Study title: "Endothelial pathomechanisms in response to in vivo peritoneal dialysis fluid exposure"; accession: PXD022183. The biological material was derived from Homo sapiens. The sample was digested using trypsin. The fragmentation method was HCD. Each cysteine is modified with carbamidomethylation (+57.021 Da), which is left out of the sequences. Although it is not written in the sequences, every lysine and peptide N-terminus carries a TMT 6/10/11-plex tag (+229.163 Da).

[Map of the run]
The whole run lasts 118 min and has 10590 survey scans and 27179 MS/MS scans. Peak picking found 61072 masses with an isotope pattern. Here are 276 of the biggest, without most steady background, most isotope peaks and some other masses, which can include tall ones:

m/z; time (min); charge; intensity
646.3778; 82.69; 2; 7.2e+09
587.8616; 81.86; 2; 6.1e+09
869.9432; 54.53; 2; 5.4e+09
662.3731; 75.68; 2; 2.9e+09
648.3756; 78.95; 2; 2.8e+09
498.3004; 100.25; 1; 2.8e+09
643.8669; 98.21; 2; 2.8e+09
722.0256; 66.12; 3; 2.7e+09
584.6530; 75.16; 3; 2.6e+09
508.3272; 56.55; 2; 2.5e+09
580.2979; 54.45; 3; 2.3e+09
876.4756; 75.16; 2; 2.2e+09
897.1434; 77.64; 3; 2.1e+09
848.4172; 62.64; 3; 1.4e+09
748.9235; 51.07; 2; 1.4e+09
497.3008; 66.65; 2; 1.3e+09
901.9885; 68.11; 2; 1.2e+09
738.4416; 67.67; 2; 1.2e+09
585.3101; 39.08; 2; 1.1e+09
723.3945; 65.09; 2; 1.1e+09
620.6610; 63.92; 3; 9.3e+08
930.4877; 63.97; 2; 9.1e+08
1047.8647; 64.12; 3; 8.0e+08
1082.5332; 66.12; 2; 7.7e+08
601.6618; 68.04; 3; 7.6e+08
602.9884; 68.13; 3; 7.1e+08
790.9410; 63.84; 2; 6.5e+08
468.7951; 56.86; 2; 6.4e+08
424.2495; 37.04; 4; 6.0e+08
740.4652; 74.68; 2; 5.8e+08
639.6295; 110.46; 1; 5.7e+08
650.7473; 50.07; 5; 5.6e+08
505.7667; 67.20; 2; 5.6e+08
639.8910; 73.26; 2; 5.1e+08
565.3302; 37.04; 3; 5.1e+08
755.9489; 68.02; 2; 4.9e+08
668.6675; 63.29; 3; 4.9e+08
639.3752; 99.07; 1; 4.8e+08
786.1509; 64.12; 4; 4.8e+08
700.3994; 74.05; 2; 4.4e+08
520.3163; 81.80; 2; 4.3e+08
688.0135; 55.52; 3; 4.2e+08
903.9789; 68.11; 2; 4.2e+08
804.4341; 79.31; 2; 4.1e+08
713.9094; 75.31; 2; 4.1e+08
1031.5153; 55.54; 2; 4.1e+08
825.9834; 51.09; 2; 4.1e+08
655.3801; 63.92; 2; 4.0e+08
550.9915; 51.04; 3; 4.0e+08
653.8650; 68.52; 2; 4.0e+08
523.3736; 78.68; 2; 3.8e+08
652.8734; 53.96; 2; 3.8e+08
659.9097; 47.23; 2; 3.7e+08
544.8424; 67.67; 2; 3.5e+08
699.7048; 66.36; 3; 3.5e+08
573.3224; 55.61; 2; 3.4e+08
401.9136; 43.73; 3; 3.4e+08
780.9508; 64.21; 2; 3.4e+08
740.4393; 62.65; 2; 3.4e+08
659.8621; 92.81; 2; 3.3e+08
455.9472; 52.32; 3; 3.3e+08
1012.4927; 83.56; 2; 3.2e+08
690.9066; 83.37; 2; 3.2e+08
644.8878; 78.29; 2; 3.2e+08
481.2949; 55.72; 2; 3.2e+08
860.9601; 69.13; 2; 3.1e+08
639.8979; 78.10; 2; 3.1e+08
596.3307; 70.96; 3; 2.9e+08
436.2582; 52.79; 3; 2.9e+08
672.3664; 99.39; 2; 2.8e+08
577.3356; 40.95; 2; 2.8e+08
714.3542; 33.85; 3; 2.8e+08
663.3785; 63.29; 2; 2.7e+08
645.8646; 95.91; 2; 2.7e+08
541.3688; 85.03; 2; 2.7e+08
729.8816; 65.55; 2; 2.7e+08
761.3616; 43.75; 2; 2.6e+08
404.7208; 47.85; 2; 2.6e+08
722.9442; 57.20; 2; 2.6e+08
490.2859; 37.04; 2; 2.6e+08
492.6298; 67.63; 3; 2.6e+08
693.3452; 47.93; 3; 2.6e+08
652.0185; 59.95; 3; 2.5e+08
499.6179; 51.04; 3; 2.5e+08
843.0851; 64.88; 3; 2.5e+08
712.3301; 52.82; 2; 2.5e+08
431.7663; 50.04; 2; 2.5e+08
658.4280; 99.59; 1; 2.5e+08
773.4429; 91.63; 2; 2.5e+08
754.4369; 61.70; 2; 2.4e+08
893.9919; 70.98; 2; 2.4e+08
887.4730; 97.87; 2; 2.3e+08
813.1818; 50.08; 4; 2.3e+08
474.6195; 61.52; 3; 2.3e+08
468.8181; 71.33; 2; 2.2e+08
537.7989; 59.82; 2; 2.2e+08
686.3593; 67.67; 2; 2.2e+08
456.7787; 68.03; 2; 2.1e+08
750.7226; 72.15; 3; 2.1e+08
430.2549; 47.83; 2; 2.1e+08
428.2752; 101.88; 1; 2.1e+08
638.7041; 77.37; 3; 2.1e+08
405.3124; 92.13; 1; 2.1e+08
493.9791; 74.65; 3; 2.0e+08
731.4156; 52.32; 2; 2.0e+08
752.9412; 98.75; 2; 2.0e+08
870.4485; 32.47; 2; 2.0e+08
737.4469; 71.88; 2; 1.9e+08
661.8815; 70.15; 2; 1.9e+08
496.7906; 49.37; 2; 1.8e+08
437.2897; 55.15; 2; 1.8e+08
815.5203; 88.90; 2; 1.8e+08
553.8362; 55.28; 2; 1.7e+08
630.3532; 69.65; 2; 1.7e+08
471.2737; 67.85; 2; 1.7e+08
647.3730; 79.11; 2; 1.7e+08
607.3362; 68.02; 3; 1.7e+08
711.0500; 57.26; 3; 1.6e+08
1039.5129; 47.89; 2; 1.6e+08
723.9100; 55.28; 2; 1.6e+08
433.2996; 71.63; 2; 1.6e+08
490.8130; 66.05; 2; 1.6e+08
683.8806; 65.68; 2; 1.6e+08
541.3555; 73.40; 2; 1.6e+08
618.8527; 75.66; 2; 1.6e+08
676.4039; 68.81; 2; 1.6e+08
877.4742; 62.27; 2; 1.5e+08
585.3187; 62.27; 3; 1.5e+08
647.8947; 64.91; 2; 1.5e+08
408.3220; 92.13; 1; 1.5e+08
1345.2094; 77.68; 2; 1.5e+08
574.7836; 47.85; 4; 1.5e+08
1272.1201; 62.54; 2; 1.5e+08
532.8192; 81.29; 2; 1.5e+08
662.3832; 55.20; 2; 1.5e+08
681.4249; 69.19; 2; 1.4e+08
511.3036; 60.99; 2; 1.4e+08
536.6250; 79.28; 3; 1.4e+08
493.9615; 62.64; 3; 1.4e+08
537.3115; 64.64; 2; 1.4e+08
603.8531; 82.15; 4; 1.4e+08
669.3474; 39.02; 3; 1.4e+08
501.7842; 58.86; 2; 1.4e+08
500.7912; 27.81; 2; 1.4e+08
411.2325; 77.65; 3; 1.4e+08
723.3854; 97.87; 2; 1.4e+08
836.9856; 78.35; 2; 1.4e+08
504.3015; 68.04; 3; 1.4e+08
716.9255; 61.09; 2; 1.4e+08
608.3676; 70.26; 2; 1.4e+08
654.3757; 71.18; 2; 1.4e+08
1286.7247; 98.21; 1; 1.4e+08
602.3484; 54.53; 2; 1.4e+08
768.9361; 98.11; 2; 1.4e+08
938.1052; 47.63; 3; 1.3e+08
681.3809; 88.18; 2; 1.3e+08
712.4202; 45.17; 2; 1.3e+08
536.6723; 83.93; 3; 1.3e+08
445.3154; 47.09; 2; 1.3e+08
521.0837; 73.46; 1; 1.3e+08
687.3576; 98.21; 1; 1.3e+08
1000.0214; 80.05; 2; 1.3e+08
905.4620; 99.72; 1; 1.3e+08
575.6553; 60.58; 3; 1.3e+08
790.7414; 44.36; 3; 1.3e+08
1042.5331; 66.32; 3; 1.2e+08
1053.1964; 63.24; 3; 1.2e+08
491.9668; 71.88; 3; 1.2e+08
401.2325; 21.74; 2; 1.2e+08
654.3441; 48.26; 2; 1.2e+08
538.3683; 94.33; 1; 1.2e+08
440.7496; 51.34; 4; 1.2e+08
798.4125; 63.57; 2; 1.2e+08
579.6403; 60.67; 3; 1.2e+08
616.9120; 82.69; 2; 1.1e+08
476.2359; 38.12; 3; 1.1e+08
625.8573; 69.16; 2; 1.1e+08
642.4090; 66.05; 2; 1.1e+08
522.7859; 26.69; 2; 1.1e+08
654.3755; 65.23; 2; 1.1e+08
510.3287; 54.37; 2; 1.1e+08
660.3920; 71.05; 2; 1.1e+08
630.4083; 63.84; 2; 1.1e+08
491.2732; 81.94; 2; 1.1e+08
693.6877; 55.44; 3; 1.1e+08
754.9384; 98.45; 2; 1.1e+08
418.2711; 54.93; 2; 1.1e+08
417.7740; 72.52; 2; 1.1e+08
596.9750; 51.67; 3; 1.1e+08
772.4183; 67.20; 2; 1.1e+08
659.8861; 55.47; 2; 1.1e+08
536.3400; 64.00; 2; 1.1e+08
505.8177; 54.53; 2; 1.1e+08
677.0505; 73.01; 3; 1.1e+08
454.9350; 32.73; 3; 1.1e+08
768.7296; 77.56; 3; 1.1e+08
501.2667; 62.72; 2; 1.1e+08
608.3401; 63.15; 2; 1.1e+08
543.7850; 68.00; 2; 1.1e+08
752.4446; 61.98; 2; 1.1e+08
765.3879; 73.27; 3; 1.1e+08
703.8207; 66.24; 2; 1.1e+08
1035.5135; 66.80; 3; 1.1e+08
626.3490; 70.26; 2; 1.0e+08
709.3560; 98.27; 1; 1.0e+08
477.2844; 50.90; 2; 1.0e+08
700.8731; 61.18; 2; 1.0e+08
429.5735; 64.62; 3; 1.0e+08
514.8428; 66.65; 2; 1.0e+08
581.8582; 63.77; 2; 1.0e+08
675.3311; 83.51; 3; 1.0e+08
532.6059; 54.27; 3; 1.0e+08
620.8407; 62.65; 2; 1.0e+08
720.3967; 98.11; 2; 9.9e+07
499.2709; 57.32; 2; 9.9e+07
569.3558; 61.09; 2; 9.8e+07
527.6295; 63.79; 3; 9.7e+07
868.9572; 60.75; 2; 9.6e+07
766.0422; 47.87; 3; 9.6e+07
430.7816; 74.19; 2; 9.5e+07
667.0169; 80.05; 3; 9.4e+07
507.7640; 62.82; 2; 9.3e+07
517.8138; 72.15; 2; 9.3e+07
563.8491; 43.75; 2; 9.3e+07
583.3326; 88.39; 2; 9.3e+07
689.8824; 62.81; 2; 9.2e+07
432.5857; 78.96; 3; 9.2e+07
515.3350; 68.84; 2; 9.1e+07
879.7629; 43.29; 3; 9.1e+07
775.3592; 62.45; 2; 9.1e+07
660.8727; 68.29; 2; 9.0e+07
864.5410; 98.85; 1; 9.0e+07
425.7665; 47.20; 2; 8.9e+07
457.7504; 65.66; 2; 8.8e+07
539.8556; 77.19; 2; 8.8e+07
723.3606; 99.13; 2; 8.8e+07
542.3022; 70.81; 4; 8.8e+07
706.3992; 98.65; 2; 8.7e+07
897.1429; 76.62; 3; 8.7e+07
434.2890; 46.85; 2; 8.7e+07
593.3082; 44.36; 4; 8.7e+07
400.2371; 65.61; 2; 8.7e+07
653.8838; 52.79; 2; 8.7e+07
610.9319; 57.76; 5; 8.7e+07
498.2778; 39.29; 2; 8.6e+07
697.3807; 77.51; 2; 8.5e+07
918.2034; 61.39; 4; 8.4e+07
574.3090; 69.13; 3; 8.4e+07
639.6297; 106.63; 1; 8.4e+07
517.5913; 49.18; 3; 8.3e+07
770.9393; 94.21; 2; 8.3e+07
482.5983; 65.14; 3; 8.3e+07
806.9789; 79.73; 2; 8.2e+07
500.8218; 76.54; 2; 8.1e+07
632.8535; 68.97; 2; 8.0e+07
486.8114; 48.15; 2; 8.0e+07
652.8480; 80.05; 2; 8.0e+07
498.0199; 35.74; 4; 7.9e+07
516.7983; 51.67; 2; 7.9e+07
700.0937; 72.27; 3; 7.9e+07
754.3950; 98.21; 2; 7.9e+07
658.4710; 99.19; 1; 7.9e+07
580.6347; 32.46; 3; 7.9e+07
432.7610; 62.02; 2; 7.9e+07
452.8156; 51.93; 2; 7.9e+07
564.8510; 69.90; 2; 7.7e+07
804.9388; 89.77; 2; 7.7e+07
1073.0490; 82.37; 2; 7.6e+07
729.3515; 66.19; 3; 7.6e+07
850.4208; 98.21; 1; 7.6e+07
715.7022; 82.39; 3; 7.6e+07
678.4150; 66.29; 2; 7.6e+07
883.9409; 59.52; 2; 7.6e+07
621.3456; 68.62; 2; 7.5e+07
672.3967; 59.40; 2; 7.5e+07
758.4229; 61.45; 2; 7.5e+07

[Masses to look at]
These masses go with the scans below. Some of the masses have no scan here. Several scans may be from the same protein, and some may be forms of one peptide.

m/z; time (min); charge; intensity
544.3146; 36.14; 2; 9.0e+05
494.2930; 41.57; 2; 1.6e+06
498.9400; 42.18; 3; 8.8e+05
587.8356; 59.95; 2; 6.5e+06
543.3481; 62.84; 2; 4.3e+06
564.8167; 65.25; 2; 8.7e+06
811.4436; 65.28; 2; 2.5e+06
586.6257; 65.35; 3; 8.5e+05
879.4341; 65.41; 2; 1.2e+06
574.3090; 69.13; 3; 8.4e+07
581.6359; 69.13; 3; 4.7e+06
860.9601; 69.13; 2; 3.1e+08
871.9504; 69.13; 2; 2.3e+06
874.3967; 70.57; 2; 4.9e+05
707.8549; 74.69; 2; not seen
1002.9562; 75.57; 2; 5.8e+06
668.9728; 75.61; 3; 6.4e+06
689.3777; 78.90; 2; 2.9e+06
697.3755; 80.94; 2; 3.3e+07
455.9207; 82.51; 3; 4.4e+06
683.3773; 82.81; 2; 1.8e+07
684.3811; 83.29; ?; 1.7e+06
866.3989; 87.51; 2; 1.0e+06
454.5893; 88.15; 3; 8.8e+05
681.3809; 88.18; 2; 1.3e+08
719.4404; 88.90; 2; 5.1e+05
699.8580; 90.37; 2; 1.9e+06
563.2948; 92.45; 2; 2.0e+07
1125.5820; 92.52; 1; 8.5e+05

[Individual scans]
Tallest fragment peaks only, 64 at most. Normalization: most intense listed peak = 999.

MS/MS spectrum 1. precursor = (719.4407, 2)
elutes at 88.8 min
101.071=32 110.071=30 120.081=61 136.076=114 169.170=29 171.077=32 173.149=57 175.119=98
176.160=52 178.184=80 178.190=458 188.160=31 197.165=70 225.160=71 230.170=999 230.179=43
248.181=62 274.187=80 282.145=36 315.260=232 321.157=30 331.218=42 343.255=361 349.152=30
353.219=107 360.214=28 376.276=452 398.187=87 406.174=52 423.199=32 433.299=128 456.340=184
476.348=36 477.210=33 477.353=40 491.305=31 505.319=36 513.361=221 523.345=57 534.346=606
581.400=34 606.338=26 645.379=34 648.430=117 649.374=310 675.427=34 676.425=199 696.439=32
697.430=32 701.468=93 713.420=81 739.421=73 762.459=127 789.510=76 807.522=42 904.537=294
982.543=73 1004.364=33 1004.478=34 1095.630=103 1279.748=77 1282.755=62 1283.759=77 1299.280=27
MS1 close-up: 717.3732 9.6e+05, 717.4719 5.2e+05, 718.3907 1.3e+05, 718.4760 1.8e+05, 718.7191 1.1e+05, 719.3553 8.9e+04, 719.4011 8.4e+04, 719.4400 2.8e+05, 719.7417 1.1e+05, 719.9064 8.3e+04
Sequence: ILGYIN(+0.98)TGK, 99%
Marked peaks: 136.076 [immonium Y], 230.170 [whole tag], 315.260 [a1], 343.255 [b1], 376.276 [y1], 433.299 [y2], 456.340 [b2], 513.361 [b3], 534.346 [y3], 648.430 [a4], 649.374 [y4], 676.425 [b4], 762.459 [y5], 789.510 [b5], 904.537 [b6], 982.543 [y7], 1095.630 [y8]

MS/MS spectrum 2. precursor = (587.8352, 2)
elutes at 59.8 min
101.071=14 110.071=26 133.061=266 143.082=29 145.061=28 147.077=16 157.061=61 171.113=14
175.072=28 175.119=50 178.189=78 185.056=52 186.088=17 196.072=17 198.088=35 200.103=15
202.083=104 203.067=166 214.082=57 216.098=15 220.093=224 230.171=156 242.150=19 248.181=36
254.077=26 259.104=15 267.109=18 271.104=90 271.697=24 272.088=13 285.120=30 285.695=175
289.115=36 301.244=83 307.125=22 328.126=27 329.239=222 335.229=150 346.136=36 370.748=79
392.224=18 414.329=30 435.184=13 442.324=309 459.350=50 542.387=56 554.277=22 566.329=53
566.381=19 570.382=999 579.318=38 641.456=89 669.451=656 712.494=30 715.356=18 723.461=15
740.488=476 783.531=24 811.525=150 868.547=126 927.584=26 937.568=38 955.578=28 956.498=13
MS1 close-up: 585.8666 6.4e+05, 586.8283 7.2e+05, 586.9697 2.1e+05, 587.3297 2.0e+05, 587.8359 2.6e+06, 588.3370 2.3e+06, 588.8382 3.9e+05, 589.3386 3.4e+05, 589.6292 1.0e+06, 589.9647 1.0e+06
Sequence: VIQVAAGSSN, 99%
Marked peaks: 101.071 [immonium Q], 133.061 [y1], 143.082 [internal-AA], 145.061 [internal-GS], 147.077 [internal-SS-28], 157.061 [internal-SS-18], 171.113 [internal-VA], 175.072 [internal-SS], 198.088 [internal-AGS-18], 200.103 [internal-AAG], 202.083 [y2-18], 203.067 [y2-17], 216.098 [internal-AGS], 220.093 [y2], 230.171 [whole tag], 242.150 [internal-IQ], 289.115 [y3-18], 301.244 [a1], 307.125 [y3], 329.239 [b1], 346.136 [y4-18], 414.329 [a2], 435.184 [y5], 442.324 [b2], 542.387 [a3], 570.382 [b3], 579.318 [prec-17^2+], 641.456 [a4], 669.451 [b4], 712.494 [a5], 723.461 [b5-17], 740.488 [b5], 783.531 [a6], 811.525 [b6], 868.547 [b7], 927.584 [a8], 937.568 [b8-18], 955.578 [b8]

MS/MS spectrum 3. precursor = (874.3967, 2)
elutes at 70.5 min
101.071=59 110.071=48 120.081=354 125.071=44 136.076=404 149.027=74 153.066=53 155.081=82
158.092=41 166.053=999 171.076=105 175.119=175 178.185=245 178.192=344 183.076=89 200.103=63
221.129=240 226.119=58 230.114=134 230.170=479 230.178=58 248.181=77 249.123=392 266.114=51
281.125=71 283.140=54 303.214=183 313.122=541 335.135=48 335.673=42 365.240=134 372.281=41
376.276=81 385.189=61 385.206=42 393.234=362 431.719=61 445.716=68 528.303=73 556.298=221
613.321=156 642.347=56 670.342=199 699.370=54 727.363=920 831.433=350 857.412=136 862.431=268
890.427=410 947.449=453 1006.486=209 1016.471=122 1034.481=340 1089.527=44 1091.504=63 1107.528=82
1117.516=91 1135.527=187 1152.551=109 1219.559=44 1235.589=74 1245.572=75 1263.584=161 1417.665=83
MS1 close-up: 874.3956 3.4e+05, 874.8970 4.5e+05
Sequence: YYGGGYGSTQATFM(+15.99), 99%
Marked peaks: 101.071 [immonium Q], 120.081 [immonium F], 136.076 [immonium Y], 166.053 [y1], 200.103 [internal-QA], 230.114 [internal-TQ], 230.170 [whole tag], 249.123 [y2-64], 313.122 [y2], 335.135 [internal-YGGG], 365.240 [a1], 393.234 [b1], 528.303 [a2], 556.298 [b2], 613.321 [b3], 642.347 [a4], 670.342 [b4], 699.370 [a5], 727.363 [b5], 862.431 [a6], 890.427 [b6], 947.449 [b7], 1006.486 [a8], 1016.471 [b8-18], 1034.481 [b8], 1107.528 [a9], 1117.516 [b9-18], 1135.527 [b9], 1235.589 [a10], 1245.572 [b10-18], 1263.584 [b10], 1417.665 [b12-18]

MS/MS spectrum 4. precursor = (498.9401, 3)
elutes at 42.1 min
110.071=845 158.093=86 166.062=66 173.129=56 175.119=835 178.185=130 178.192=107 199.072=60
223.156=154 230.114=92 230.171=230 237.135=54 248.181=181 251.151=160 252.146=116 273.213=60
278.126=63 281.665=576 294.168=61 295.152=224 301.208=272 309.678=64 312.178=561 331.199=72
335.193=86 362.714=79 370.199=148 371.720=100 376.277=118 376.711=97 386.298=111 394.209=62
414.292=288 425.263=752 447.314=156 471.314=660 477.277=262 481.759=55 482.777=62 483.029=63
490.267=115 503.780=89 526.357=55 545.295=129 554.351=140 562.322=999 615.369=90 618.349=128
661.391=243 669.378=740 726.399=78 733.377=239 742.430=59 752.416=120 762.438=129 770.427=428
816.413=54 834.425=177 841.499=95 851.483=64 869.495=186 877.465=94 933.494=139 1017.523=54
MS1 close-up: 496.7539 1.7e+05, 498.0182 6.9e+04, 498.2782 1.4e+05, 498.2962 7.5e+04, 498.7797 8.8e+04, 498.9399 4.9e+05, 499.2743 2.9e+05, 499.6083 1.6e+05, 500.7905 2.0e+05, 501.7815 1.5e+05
Sequence: ALGM(+15.99)DTVHIHR, 99%
Marked peaks: 110.071 [immonium H], 158.093 [y1-17], 175.119 [y1], 223.156 [internal-HI-28], 230.171 [whole tag], 237.135 [internal-VH], 251.151 [internal-HI], 273.213 [a1], 281.665 [y4^2+], 294.168 [y2-18], 295.152 [y2-17], 301.208 [b1], 312.178 [y2], 331.199 [y5^2+], 386.298 [a2], 414.292 [b2], 425.263 [y3], 471.314 [b3], 545.295 [y4-17], 554.351 [b4-64], 562.322 [y4], 618.349 [b4], 661.391 [y5], 669.378 [b5-64], 733.377 [b5], 762.438 [y6], 770.427 [b6-64], 816.413 [b6-18], 834.425 [b6], 869.495 [b7-64], 877.465 [y7], 933.494 [b7], 1017.523 [y9-64]

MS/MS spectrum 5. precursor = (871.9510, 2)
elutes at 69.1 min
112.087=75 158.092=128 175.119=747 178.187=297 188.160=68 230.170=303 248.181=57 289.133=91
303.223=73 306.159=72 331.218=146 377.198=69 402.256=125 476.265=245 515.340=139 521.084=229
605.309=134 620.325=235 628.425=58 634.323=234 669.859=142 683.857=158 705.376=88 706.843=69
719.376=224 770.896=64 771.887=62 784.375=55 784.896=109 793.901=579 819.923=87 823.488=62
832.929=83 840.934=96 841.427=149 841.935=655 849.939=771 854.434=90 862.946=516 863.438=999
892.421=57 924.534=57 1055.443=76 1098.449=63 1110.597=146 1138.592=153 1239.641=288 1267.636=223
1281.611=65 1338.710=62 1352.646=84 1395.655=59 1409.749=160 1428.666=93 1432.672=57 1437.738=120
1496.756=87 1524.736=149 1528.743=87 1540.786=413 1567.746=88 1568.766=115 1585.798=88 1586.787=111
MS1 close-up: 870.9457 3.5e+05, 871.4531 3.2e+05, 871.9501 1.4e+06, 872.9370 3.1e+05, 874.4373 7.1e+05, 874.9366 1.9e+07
Sequence: TALINSTGEEVAMR + a sodium ion in place of a proton (+21.982 Da) (site open), 90%
Marked peaks: 112.087 [immonium R-17], 158.092 [y1-17], 175.119 [y1], 230.170 [whole tag], 289.133 [y2-17], 303.223 [a1], 306.159 [y2], 331.218 [b1], 377.198 [y3], 402.256 [b2], 476.265 [y4], 515.340 [b3], 605.309 [y5], 628.425 [b4], 706.843 [y13^2+], 862.946 [prec-18^2+], 863.438 [prec-17^2+], 1098.449 [y10-17], 1110.597 [a9], 1138.592 [b9], 1239.641 [a10], 1267.636 [b10], 1395.655 [y13-17], 1409.749 [a12], 1437.738 [b12]

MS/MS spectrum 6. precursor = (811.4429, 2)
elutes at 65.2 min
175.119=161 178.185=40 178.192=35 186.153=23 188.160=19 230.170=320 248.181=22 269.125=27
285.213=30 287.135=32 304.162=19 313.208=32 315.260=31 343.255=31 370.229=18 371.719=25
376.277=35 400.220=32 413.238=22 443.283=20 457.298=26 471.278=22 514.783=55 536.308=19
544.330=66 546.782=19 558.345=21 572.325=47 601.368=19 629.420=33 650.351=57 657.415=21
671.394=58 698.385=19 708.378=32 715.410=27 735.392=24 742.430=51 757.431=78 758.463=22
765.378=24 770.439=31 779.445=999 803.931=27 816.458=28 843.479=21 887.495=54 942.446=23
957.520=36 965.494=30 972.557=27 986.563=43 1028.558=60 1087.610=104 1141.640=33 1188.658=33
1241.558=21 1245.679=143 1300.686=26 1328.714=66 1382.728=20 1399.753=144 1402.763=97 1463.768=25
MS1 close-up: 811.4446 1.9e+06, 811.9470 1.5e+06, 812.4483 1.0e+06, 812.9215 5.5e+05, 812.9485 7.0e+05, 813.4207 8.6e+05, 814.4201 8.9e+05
Sequence: M(+15.99)GTTVATNALLER, 99%
Marked peaks: 175.119 [y1], 230.170 [whole tag], 287.135 [y2-17], 304.162 [y2], 370.229 [b2-64], 400.220 [y3-17], 471.278 [b3-64], 572.325 [b4-64], 601.368 [y5], 671.394 [b5-64], 698.385 [y6-17], 715.410 [y6], 735.392 [b5], 742.430 [b6-64], 779.445 [prec-64^2+], 816.458 [y7], 843.479 [b7-64], 887.495 [y8], 957.520 [b8-64], 986.563 [y9], 1028.558 [b9-64], 1087.610 [y10], 1141.640 [b10-64], 1188.658 [y11], 1245.679 [y12]
Probable second peptide in the scan: INSITVDNCK [z=2] - 376.277 [y1], 457.298 [b2], 536.308 [y2], 544.330 [b3], 650.351 [y3], 657.415 [b4], 758.463 [b5], 765.378 [y4], 965.494 [y6], 972.557 [b7]

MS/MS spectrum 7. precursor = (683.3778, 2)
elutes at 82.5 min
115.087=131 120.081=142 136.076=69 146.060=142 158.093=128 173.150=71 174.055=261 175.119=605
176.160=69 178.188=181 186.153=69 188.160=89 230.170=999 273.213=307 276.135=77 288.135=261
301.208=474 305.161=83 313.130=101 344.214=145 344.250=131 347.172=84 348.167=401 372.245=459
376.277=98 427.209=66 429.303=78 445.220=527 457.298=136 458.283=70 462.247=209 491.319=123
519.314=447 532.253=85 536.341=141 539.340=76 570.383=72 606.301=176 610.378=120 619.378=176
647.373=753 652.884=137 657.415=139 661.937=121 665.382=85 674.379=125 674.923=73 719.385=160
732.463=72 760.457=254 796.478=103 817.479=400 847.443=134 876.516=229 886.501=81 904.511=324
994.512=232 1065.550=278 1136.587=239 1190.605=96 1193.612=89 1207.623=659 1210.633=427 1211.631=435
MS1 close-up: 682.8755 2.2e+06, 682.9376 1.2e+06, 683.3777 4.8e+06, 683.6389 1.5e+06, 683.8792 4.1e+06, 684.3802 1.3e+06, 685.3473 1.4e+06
Sequence: AAFQLGSPW(+3.99)R, 90%
Marked peaks: 120.081 [immonium F], 158.093 [y1-17], 175.119 [y1], 230.170 [whole tag], 273.213 [a1], 276.135 [internal-FQ], 288.135 [internal-PW(+3.99)], 301.208 [b1], 344.250 [a2], 347.172 [internal-AFQ], 348.167 [y2-17], 372.245 [b2], 445.220 [y3-17], 462.247 [y3], 491.319 [a3], 519.314 [b3], 532.253 [y4-17], 606.301 [y5], 619.378 [a4], 647.373 [b4], 674.379 [prec-18^2+], 719.385 [y6], 732.463 [a5], 760.457 [b5], 817.479 [b6], 847.443 [y7], 876.516 [a7], 886.501 [b7-18], 904.511 [b7], 994.512 [y8], 1065.550 [y9]

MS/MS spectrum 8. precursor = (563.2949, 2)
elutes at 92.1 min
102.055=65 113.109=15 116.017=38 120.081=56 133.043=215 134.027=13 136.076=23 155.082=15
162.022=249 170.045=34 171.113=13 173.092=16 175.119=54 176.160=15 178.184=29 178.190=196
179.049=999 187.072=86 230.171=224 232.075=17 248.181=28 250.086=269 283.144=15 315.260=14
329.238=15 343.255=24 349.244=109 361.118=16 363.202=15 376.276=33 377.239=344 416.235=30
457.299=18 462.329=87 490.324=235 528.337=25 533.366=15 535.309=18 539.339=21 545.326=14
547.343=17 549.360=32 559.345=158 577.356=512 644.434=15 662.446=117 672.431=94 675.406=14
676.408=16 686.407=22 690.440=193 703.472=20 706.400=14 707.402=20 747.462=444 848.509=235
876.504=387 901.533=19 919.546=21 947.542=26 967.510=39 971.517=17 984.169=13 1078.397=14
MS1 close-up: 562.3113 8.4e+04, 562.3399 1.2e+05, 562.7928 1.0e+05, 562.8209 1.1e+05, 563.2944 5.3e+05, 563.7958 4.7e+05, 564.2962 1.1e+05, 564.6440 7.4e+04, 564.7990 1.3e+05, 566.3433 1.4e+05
Sequence: FISLGEAC, 99%
Marked peaks: 102.055 [immonium E], 120.081 [immonium F], 133.043 [immonium C(cam)], 171.113 [internal-LG], 179.049 [y1], 187.072 [internal-GE], 230.171 [whole tag], 232.075 [y2-18], 250.086 [y2], 349.244 [a1], 361.118 [y3-18], 377.239 [b1], 462.329 [a2], 490.324 [b2], 549.360 [a3], 559.345 [b3-18], 577.356 [b3], 662.446 [a4], 672.431 [b4-18], 690.440 [b4], 747.462 [b5], 848.509 [a6], 876.504 [b6], 919.546 [a7], 947.542 [b7]

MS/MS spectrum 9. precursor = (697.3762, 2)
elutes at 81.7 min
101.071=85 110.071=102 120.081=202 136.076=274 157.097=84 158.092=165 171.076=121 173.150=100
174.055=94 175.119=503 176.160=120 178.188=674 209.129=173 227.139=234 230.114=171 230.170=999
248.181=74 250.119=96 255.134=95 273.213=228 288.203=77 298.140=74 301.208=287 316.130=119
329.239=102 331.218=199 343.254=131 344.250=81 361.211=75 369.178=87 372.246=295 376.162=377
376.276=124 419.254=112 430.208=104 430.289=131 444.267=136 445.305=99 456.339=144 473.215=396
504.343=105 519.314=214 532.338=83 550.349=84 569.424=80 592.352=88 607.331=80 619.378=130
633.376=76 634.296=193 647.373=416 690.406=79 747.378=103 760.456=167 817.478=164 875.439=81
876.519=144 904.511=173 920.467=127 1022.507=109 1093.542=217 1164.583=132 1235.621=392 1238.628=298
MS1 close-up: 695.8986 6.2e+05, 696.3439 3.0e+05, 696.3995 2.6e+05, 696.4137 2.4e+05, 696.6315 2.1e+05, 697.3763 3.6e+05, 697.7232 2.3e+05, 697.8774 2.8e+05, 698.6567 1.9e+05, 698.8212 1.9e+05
Relative to scan 7, this peptide measures about 28.00 Da heavier. The peaks in common include scan 7's b1, b2, b3, b4, b5, b6, b7 and y1. Shifted by that mass: scan 7's y5 to 634.296, y6 to 747.378, y7 to 875.439, y8 to 1022.507, y9 to 1093.542.
Sequence: AAFQLGSPW(+31.99)R, 90%
Marked peaks: 101.071 [immonium Q], 120.081 [immonium F], 158.092 [y1-17], 175.119 [y1], 230.170 [whole tag], 273.213 [a1], 301.208 [b1], 344.250 [a2], 372.246 [b2], 376.162 [y2-17], 473.215 [y3-17], 519.314 [b3], 619.378 [a4], 634.296 [y5], 647.373 [b4], 747.378 [y6], 760.456 [b5], 817.478 [b6], 875.439 [y7], 876.519 [a7], 904.511 [b7], 1022.507 [y8], 1093.542 [y9]

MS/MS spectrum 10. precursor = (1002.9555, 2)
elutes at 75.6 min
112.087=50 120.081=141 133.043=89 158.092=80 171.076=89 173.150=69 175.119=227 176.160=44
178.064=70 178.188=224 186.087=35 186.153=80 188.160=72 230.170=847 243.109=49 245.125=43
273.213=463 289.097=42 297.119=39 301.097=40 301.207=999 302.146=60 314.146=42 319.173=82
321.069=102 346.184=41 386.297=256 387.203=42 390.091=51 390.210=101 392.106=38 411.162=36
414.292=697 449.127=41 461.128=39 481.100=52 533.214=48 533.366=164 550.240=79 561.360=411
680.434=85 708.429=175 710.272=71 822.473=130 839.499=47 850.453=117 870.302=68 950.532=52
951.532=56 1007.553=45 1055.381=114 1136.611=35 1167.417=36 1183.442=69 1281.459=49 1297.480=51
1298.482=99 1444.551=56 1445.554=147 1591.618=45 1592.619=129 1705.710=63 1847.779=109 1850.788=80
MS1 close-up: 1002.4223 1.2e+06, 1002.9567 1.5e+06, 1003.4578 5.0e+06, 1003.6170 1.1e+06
Sequence: ALFFNQGQCCCAGSR, 99%
Marked peaks: 112.087 [immonium R-17], 120.081 [immonium F], 133.043 [immonium C(cam)], 158.092 [y1-17], 175.119 [y1], 186.087 [internal-QG], 230.170 [whole tag], 243.109 [internal-NQ], 245.125 [y2-17], 273.213 [a1], 289.097 [internal-QC], 301.207 [b1], 302.146 [y3-17], 314.146 [internal-QGQ], 319.173 [y3], 321.069 [internal-CC], 386.297 [a2], 390.210 [y4], 392.106 [internal-CCA], 414.292 [b2], 449.127 [internal-QCC], 481.100 [internal-CCC], 533.214 [y5-17], 533.366 [a3], 550.240 [y5], 561.360 [b3], 680.434 [a4], 708.429 [b4], 710.272 [y6], 822.473 [b5], 870.302 [y7], 950.532 [b6], 951.532 [b6 13C], 1007.553 [b7], 1055.381 [y9], 1183.442 [y10], 1297.480 [y11], 1444.551 [y12], 1591.618 [y13]

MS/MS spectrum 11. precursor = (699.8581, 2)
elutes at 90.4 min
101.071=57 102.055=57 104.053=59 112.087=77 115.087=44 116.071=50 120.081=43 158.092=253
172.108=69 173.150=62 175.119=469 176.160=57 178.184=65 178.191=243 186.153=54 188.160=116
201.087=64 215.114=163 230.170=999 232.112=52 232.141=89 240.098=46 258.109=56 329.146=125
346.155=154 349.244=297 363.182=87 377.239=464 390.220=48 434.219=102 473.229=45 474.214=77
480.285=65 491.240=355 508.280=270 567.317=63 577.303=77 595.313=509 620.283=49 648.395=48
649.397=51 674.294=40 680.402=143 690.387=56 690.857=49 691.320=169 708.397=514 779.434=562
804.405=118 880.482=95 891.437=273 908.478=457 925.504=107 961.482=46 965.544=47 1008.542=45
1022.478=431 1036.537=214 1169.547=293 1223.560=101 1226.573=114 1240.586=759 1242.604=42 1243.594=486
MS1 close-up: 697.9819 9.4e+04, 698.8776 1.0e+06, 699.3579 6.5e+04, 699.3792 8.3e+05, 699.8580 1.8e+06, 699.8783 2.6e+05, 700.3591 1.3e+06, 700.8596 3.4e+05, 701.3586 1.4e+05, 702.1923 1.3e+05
Sequence: FMSIAEQMGR, 99%
Marked peaks: 101.071 [immonium Q], 102.055 [immonium E], 104.053 [immonium M], 112.087 [immonium R-17], 120.081 [immonium F], 158.092 [y1-17], 175.119 [y1], 201.087 [internal-AE], 215.114 [y2-17], 230.170 [whole tag], 232.141 [y2], 240.098 [internal-EQ-18], 258.109 [internal-EQ], 329.146 [internal-AEQ], 346.155 [y3-17], 349.244 [a1], 363.182 [y3], 377.239 [b1], 473.229 [y4-18], 474.214 [y4-17], 480.285 [a2], 491.240 [y4], 508.280 [b2], 567.317 [a3], 577.303 [b3-18], 595.313 [b3], 620.283 [y5], 674.294 [y6-17], 680.402 [a4], 690.387 [b4-18], 690.857 [prec-18^2+], 691.320 [y6], 708.397 [b4], 779.434 [b5], 804.405 [y7], 880.482 [a6], 891.437 [y8], 908.478 [b6], 1008.542 [a7], 1022.478 [y9], 1036.537 [b7]

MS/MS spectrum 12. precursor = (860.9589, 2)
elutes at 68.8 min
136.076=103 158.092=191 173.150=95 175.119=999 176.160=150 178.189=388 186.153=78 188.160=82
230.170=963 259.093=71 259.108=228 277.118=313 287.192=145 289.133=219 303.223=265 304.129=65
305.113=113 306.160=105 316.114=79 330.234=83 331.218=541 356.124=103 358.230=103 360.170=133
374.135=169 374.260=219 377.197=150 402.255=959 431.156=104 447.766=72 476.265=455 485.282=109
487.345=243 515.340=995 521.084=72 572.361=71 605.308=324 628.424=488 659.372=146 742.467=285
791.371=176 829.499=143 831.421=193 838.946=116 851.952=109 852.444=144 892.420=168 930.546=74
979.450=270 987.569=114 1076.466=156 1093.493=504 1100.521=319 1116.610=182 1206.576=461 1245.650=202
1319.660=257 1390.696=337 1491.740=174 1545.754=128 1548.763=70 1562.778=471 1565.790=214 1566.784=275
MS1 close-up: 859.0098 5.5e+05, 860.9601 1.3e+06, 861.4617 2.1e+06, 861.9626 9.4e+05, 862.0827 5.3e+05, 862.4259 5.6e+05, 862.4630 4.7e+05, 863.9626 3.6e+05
Against scan 5, the neutral mass is about 21.98 Da lighter. Shared peaks include scan 5's b2, b3, b4, y1, y2, y3, y4 and y5. Shifted by that mass: scan 5's b9 to 1116.610, b10 to 1245.650.
Sequence: TALINSTGEEVAMR, 99%
Marked peaks: 158.092 [y1-17], 175.119 [y1], 230.170 [whole tag], 259.093 [internal-EE], 289.133 [y2-17], 303.223 [a1], 306.160 [y2], 316.114 [internal-GEE], 331.218 [b1], 360.170 [y3-17], 374.260 [a2], 377.197 [y3], 402.255 [b2], 476.265 [y4], 487.345 [a3], 515.340 [b3], 605.308 [y5], 628.424 [b4], 742.467 [b5], 791.371 [y7], 829.499 [b6], 851.952 [prec-18^2+], 852.444 [prec-17^2+], 892.420 [y8], 930.546 [b7], 979.450 [y9], 987.569 [b8], 1076.466 [y10-17], 1093.493 [y10], 1116.610 [b9], 1206.576 [y11], 1245.650 [b10], 1319.660 [y12], 1390.696 [y13]

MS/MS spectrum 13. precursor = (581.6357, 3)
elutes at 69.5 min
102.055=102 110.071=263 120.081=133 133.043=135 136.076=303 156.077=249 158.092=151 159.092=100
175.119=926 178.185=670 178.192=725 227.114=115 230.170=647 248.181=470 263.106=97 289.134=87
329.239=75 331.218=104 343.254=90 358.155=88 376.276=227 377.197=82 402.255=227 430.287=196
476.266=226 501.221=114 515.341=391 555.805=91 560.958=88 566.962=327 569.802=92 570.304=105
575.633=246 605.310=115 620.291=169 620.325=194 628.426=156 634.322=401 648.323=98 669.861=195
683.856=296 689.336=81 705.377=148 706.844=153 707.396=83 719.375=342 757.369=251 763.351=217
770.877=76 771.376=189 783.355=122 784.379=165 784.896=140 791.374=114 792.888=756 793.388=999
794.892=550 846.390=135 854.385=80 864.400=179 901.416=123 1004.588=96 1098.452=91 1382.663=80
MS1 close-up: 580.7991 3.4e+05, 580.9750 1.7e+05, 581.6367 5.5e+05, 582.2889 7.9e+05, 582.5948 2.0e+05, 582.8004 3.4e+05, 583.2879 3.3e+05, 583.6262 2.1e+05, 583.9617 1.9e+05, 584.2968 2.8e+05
The same neutral mass as scan 5, at another charge and at about the same time. Recurring here: scan 5's b2, b3, b4, y1, y3, y4, y5 and y13^2+.
Sequence: TALINSTGEEVAMR, carrying a sodium ion in place of a proton (+21.982 Da) at an undetermined site, 90%
Marked peaks: 102.055 [immonium E], 158.092 [y1-17], 175.119 [y1], 230.170 [whole tag], 289.134 [y2-17], 331.218 [b1], 377.197 [y3], 402.255 [b2], 476.266 [y4], 501.221 [y9^2+], 515.341 [b3], 575.633 [prec-18^3+], 605.310 [y5], 628.426 [b4], 706.844 [y13^2+], 1098.452 [y10-17]

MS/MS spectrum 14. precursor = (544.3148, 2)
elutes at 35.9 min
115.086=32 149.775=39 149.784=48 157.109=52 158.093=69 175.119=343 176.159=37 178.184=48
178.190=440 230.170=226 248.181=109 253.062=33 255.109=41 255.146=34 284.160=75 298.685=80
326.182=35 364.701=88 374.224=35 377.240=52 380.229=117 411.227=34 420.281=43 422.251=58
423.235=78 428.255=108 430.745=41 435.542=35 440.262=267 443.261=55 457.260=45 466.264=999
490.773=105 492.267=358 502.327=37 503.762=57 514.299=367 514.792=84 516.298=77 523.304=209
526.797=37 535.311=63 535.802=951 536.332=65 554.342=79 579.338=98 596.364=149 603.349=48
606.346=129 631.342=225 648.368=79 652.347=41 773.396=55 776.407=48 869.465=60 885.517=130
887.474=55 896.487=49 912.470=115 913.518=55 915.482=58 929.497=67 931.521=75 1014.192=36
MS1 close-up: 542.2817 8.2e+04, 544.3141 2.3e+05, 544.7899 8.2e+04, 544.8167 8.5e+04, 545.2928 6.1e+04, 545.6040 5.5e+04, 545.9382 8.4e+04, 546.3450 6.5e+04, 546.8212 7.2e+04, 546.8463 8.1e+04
Sequence: no reliable match

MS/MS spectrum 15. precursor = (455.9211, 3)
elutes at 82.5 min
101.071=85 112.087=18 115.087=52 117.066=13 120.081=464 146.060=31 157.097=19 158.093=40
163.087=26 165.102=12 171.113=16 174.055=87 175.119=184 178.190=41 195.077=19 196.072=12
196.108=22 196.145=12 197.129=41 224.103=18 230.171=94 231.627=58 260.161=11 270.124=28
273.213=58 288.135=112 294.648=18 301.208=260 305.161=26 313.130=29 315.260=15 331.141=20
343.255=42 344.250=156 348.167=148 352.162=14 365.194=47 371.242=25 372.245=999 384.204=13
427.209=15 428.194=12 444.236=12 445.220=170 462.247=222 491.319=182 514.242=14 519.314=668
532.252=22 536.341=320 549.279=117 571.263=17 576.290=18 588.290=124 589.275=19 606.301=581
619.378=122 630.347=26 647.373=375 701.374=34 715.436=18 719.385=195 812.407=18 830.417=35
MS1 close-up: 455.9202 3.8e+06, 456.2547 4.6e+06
The same neutral mass as scan 7, in a different charge state and at about the same time. Shared peaks include scan 7's b1, b2, b3, b4, y1, y3, y5 and y6.
Sequence: AAFQLGSPW(+3.99)R, 90%
Marked peaks: 101.071 [immonium Q], 112.087 [immonium R-17], 120.081 [immonium F], 158.093 [y1-17], 171.113 [internal-LG], 175.119 [y1], 230.171 [whole tag], 231.627 [y3^2+], 273.213 [a1], 288.135 [internal-PW(+3.99)], 294.648 [y5-18^2+], 301.208 [b1], 344.250 [a2], 348.167 [y2-17], 365.194 [y2], 372.245 [b2], 444.236 [y3-18], 445.220 [y3-17], 462.247 [y3], 491.319 [a3], 519.314 [b3], 532.252 [y4-17], 549.279 [y4], 588.290 [y5-18], 589.275 [y5-17], 606.301 [y5], 619.378 [a4], 630.347 [b4-17], 647.373 [b4], 701.374 [y6-18], 719.385 [y6], 830.417 [y7-17]

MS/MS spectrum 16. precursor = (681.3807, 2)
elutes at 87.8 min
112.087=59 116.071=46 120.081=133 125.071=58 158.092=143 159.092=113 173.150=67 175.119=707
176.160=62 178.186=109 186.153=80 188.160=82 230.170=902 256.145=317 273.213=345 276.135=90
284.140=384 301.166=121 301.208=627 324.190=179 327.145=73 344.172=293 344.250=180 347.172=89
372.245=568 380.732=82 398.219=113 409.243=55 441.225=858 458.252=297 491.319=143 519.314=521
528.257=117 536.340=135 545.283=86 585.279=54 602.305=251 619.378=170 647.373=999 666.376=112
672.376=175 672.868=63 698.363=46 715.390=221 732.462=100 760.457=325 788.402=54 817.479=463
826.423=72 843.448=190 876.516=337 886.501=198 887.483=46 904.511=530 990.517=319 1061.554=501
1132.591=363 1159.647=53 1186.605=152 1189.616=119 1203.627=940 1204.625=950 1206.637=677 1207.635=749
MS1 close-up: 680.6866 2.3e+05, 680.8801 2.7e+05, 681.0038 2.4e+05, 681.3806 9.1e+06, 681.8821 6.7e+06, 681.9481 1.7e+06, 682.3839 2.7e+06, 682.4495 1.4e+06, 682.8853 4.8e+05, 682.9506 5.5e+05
Relative to scan 7, the neutral mass is about 3.99 Da lighter. Shared peaks include that scan's b1, b2, b3, b4, b5, b6, b7 and y1. Moved by the same mass: scan 7's y3 to 458.252, y5 to 602.305, y6 to 715.390, y7 to 843.448, y8 to 990.517.
Sequence: AAFQLGSPWR, 99%
Marked peaks: 112.087 [immonium R-17], 120.081 [immonium F], 158.092 [y1-17], 159.092 [immonium W], 175.119 [y1], 230.170 [whole tag], 256.145 [internal-PW-28], 273.213 [a1], 276.135 [internal-FQ], 284.140 [internal-PW], 301.208 [b1], 344.172 [y2-17], 344.250 [a2], 347.172 [internal-AFQ], 372.245 [b2], 441.225 [y3-17], 458.252 [y3], 491.319 [a3], 519.314 [b3], 528.257 [y4-17], 545.283 [y4], 585.279 [y5-17], 602.305 [y5], 619.378 [a4], 647.373 [b4], 672.376 [prec-18^2+], 672.868 [prec-17^2+], 698.363 [y6-17], 715.390 [y6], 732.462 [a5], 760.457 [b5], 817.479 [b6], 826.423 [y7-17], 843.448 [y7], 876.516 [a7], 886.501 [b7-18], 887.483 [b7-17], 904.511 [b7], 990.517 [y8], 1061.554 [y9]

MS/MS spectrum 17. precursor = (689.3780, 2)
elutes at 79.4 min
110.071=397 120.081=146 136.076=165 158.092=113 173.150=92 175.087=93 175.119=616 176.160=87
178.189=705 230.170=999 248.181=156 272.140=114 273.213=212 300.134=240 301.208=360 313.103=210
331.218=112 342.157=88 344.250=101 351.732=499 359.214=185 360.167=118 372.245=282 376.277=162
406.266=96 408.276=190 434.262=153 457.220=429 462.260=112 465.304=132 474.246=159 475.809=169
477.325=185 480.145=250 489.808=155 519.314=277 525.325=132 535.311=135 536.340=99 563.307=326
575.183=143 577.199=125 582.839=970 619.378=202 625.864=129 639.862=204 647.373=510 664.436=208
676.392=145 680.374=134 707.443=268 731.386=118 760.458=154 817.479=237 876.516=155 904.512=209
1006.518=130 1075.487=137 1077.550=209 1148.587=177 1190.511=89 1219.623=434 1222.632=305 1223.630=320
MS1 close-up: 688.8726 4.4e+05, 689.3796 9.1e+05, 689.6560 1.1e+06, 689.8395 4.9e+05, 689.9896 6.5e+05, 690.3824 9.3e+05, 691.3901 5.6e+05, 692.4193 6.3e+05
Against scan 16, the neutral mass is about 15.99 Da heavier. Shared peaks include scan 16's b1, b2, b3, b4, b5, b6, b7 and y1. Moved by the same mass: scan 16's y3 to 474.246, y6 to 731.386, y8 to 1006.518, y9 to 1077.550.
Sequence: AAFQLGSPW(+15.99)R, 65% / AAFQLGSP(+15.99)WR, 10%
Too few site-determining ions to place the modification firmly.
Marked peaks (top candidate): 120.081 [immonium F], 158.092 [y1-17], 175.119 [y1], 230.170 [whole tag], 273.213 [a1], 301.208 [b1], 344.250 [a2], 360.167 [y2-17], 372.245 [b2], 457.220 [y3-17], 474.246 [y3], 519.314 [b3], 619.378 [a4], 647.373 [b4], 680.374 [prec-18^2+], 731.386 [y6], 760.458 [b5], 817.479 [b6], 876.516 [a7], 904.512 [b7], 1006.518 [y8], 1077.550 [y9]

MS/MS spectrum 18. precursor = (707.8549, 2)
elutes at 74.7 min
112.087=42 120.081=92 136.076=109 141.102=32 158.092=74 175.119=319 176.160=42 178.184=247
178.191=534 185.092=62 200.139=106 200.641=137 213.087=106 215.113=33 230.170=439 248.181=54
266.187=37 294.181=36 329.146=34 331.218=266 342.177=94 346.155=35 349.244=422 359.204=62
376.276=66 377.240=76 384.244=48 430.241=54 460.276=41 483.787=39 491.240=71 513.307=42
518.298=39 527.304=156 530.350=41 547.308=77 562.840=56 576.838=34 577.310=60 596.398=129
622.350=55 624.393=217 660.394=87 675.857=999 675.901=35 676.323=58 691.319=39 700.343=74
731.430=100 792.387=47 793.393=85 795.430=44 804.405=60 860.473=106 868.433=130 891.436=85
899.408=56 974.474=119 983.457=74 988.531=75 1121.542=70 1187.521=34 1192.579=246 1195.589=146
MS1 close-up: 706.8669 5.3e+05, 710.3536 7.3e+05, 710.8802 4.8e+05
Relative to scan 11, this peptide measures about 15.99 Da heavier. The peaks in common include that scan's b1, y1, y4, y6, y7 and y8. Shifted by that mass: scan 11's b5 to 795.430.
Sequence: FM(+15.99)SIAEQMGR, 99%
Marked peaks: 112.087 [immonium R-17], 120.081 [immonium F], 158.092 [y1-17], 175.119 [y1], 215.113 [y2-17], 230.170 [whole tag], 346.155 [y3-17], 349.244 [a1], 377.240 [b1], 460.276 [b2-64], 491.240 [y4], 547.308 [b3-64], 660.394 [b4-64], 675.857 [prec-64^2+], 691.319 [y6], 731.430 [b5-64], 795.430 [b5], 804.405 [y7], 860.473 [b6-64], 891.436 [y8], 974.474 [y9-64], 988.531 [b7-64]

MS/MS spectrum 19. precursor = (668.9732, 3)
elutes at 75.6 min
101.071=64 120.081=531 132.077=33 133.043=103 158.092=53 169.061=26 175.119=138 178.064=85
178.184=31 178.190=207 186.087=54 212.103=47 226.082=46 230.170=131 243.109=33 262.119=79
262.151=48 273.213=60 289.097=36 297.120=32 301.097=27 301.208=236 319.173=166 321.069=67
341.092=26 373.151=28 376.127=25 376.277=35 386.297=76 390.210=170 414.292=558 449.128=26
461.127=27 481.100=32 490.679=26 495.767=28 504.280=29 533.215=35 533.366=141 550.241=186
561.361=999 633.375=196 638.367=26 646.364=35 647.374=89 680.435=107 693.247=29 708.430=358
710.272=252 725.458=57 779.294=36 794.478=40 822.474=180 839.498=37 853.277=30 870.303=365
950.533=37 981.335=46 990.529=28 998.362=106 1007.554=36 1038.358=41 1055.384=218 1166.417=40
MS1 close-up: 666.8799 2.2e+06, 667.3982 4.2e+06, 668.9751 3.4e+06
The same neutral mass as scan 10, in a different charge state and at about the same time. Recurring here: scan 10's b7, y1, y3, y4, y5, y6, y7 and y9.
Sequence: ALFFNQGQCCCAGSR, 99%
Marked peaks: 101.071 [immonium Q], 120.081 [immonium F], 133.043 [immonium C(cam)], 158.092 [y1-17], 175.119 [y1], 186.087 [internal-QG], 230.170 [whole tag], 243.109 [internal-NQ], 262.119 [internal-FN], 262.151 [y2], 273.213 [a1], 289.097 [internal-QC], 301.208 [b1], 319.173 [y3], 321.069 [internal-CC], 376.127 [internal-CAGS], 386.297 [a2], 390.210 [y4], 414.292 [b2], 449.128 [internal-QCC], 481.100 [internal-CCC], 490.679 [y8-18^2+], 533.215 [y5-17], 533.366 [a3], 550.241 [y5], 561.361 [b3], 680.435 [a4], 693.247 [y6-17], 708.430 [b4], 710.272 [y6], 794.478 [a5], 822.474 [b5], 853.277 [y7-17], 870.303 [y7], 950.533 [b6], 981.335 [y8-17], 990.529 [b7-17], 998.362 [y8], 1007.554 [b7], 1038.358 [y9-17], 1055.384 [y9], 1166.417 [y10-17]

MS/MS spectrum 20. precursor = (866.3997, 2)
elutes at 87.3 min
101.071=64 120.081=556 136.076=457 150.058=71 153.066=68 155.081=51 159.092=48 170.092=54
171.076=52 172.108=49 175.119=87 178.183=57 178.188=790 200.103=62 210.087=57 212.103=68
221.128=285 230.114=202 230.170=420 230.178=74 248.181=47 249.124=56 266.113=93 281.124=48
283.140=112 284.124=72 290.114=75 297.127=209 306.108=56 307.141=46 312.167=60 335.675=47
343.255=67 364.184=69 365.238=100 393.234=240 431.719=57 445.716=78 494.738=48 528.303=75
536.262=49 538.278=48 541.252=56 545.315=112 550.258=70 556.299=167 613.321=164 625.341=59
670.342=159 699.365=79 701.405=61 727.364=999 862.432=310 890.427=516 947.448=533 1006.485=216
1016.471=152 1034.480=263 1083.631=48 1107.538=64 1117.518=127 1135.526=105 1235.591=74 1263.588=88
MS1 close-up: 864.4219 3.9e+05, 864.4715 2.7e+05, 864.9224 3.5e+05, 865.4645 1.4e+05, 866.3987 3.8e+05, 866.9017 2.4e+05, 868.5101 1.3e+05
Relative to scan 3, this peptide measures about 15.99 Da lighter. The peaks in common include scan 3's b3, b4, b5, b6, b7, b8, b9 and b10. Moved by the same mass: scan 3's y1 to 150.058, y2 to 297.127.
Sequence: YYGGGYGSTQATFM, 99%
Marked peaks: 101.071 [immonium Q], 120.081 [immonium F], 136.076 [immonium Y], 150.058 [y1], 172.108 [internal-QA-28], 200.103 [internal-QA], 212.103 [internal-TQ-18], 221.128 [internal-TF-28], 230.114 [internal-TQ], 230.170 [whole tag], 249.124 [internal-TF], 297.127 [y2], 365.238 [a1], 393.234 [b1], 528.303 [a2], 556.299 [b2], 613.321 [b3], 670.342 [b4], 699.365 [a5], 727.364 [b5], 862.432 [a6], 890.427 [b6], 947.448 [b7], 1006.485 [a8], 1016.471 [b8-18], 1034.480 [b8], 1107.538 [a9], 1117.518 [b9-18], 1135.526 [b9], 1235.591 [a10], 1263.588 [b10]

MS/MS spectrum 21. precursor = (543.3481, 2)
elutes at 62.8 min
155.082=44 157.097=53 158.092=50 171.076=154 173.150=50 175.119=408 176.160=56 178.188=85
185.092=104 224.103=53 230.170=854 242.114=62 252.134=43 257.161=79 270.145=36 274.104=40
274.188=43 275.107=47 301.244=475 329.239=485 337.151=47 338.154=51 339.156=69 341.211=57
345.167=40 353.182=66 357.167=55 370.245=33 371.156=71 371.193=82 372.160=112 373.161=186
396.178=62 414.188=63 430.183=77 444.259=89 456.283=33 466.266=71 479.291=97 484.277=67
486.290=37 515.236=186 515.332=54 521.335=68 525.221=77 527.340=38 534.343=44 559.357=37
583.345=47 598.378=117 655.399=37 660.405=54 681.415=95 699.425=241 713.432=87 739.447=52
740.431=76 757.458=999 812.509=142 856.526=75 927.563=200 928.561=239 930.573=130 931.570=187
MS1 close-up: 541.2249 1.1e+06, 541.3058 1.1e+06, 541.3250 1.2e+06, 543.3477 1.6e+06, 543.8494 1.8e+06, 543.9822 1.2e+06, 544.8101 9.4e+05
Sequence: VPTATLVR, 99%
Marked peaks: 158.092 [y1-17], 175.119 [y1], 230.170 [whole tag], 252.134 [internal-PTA-18], 257.161 [y2-17], 270.145 [internal-PTA], 274.188 [y2], 301.244 [a1], 329.239 [b1], 370.245 [y3-17], 371.193 [internal-PTAT], 484.277 [internal-PTATL], 527.340 [b3], 534.343 [prec-18^2+], 559.357 [y5], 583.345 [internal-PTATLV], 598.378 [b4], 660.405 [y6], 681.415 [b5-18], 699.425 [b5], 739.447 [y7-18], 740.431 [y7-17], 757.458 [y7], 812.509 [b6]

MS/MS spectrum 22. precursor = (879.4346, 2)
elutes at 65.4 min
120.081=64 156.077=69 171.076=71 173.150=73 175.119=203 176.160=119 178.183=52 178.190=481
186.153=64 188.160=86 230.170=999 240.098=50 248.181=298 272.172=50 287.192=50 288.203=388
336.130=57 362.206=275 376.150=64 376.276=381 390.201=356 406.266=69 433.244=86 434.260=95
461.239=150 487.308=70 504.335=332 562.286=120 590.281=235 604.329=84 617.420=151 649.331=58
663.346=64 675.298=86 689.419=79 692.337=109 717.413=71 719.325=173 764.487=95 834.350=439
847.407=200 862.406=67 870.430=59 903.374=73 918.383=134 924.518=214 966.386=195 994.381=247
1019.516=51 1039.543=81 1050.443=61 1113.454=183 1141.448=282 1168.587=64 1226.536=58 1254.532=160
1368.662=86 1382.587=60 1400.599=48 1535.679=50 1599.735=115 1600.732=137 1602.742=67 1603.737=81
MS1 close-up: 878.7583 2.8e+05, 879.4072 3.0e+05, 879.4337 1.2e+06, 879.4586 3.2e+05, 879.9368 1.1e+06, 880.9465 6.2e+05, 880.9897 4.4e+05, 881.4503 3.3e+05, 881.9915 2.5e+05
Sequence: CAEEN(+0.98)CFIQK, 99%
Marked peaks: 120.081 [immonium F], 230.170 [whole tag], 362.206 [a1], 376.276 [y1], 390.201 [b1], 433.244 [a2], 461.239 [b2], 487.308 [y2-17], 504.335 [y2], 562.286 [a3], 590.281 [b3], 617.420 [y3], 719.325 [b4], 764.487 [y4], 834.350 [b5], 870.430 [prec-18^2+], 924.518 [y5], 966.386 [a6], 994.381 [b6], 1039.543 [y6], 1113.454 [a7], 1141.448 [b7], 1168.587 [y7], 1226.536 [a8], 1254.532 [b8], 1368.662 [y9], 1382.587 [b9]

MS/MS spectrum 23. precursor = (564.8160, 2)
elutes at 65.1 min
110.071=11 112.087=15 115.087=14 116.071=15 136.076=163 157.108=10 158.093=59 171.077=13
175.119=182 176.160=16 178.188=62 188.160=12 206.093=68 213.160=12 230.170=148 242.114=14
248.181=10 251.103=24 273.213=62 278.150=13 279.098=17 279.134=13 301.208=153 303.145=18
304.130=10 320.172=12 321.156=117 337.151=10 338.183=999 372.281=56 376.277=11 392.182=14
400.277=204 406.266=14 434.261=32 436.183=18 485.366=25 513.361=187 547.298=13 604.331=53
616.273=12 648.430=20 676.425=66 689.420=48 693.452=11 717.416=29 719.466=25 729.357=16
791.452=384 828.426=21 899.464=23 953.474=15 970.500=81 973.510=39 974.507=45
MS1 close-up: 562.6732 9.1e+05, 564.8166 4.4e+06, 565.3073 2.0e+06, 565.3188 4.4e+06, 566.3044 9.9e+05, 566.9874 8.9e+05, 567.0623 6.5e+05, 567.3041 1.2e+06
Sequence: AVLYN(+0.98)YR, 99%
Marked peaks: 112.087 [immonium R-17], 136.076 [immonium Y], 157.108 [y1-18], 158.093 [y1-17], 175.119 [y1], 213.160 [internal-VL], 230.170 [whole tag], 251.103 [internal-YN(+0.98)-28], 273.213 [a1], 279.098 [internal-YN(+0.98)], 301.208 [b1], 320.172 [y2-18], 321.156 [y2-17], 338.183 [y2], 372.281 [a2], 392.182 [internal-LYN(+0.98)], 400.277 [b2], 436.183 [y3-17], 485.366 [a3], 513.361 [b3], 616.273 [y4], 648.430 [a4], 676.425 [b4], 729.357 [y5], 791.452 [b5], 828.426 [y6]

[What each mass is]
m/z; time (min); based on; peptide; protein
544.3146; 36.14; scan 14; unknown; -
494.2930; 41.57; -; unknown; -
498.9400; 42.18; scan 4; ALGM(+15.99)DTVHIHR; OPLAH
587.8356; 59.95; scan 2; VIQVAAGSSN; ALDH2
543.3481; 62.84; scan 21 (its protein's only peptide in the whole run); VPTATLVR; PTGFRN (rests on one peptide)
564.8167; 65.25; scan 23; AVLYN(+0.98)YR; C3
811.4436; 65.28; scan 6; M(+15.99)GTTVATNALLER; OPLAH
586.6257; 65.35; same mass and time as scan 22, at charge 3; CAEEN(+0.98)CFIQK; C3
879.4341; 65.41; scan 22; CAEEN(+0.98)CFIQK; C3
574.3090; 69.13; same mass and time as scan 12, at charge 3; TALINSTGEEVAMR; LMNA
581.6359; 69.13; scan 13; TALINSTGEEVAMR plus a sodium ion in place of a proton (+21.982 Da), site not determined; LMNA
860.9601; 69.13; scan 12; TALINSTGEEVAMR; LMNA
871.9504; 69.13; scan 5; TALINSTGEEVAMR with a sodium ion in place of a proton (+21.982 Da) (unlocalised); LMNA
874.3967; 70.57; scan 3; YYGGGYGSTQATFM(+15.99); C3
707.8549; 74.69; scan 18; FM(+15.99)SIAEQMGR; OPLAH
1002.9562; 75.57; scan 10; ALFFNQGQCCCAGSR; ALDH2
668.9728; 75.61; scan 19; ALFFNQGQCCCAGSR; ALDH2
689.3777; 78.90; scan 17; AAFQLGSPW(+15.99)R (uncertain); ALDH2, if the peptide is right
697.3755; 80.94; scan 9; AAFQLGSPW(+31.99)R; ALDH2
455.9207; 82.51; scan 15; AAFQLGSPW(+3.99)R; ALDH2
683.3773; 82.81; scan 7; AAFQLGSPW(+3.99)R; ALDH2
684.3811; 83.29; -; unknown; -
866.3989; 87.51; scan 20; YYGGGYGSTQATFM; C3
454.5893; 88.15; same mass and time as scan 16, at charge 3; AAFQLGSPWR; ALDH2
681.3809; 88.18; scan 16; AAFQLGSPWR; ALDH2
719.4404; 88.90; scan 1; ILGYIN(+0.98)TGK; ALDH2
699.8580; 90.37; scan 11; FMSIAEQMGR; OPLAH
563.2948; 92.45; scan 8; FISLGEAC; C3
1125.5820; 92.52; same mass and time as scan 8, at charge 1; FISLGEAC; C3

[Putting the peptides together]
- Scans 1, 2, 7, 9, 10, 15, 16 and 19: 4 peptides of Aldehyde dehydrogenase, mitochondrial (ALDH2, P05091). These scans cover residues 85-94, 269-278, 310-324 and 370-378 of its 517 residues. Scan 17 may belong here too.
- Scans 3, 8, 20, 22 and 23: 4 peptides of Complement C3 (C3, P01024). These scans cover residues 713-720, 849-855, 1261-1274 and 1513-1522 of its 1663 residues.
- Scans 4, 6, 11 and 18: 3 peptides of 5-oxoprolinase (OPLAH, O14841). These scans cover residues 79-91, 502-512 and 745-754 of its 1288 residues.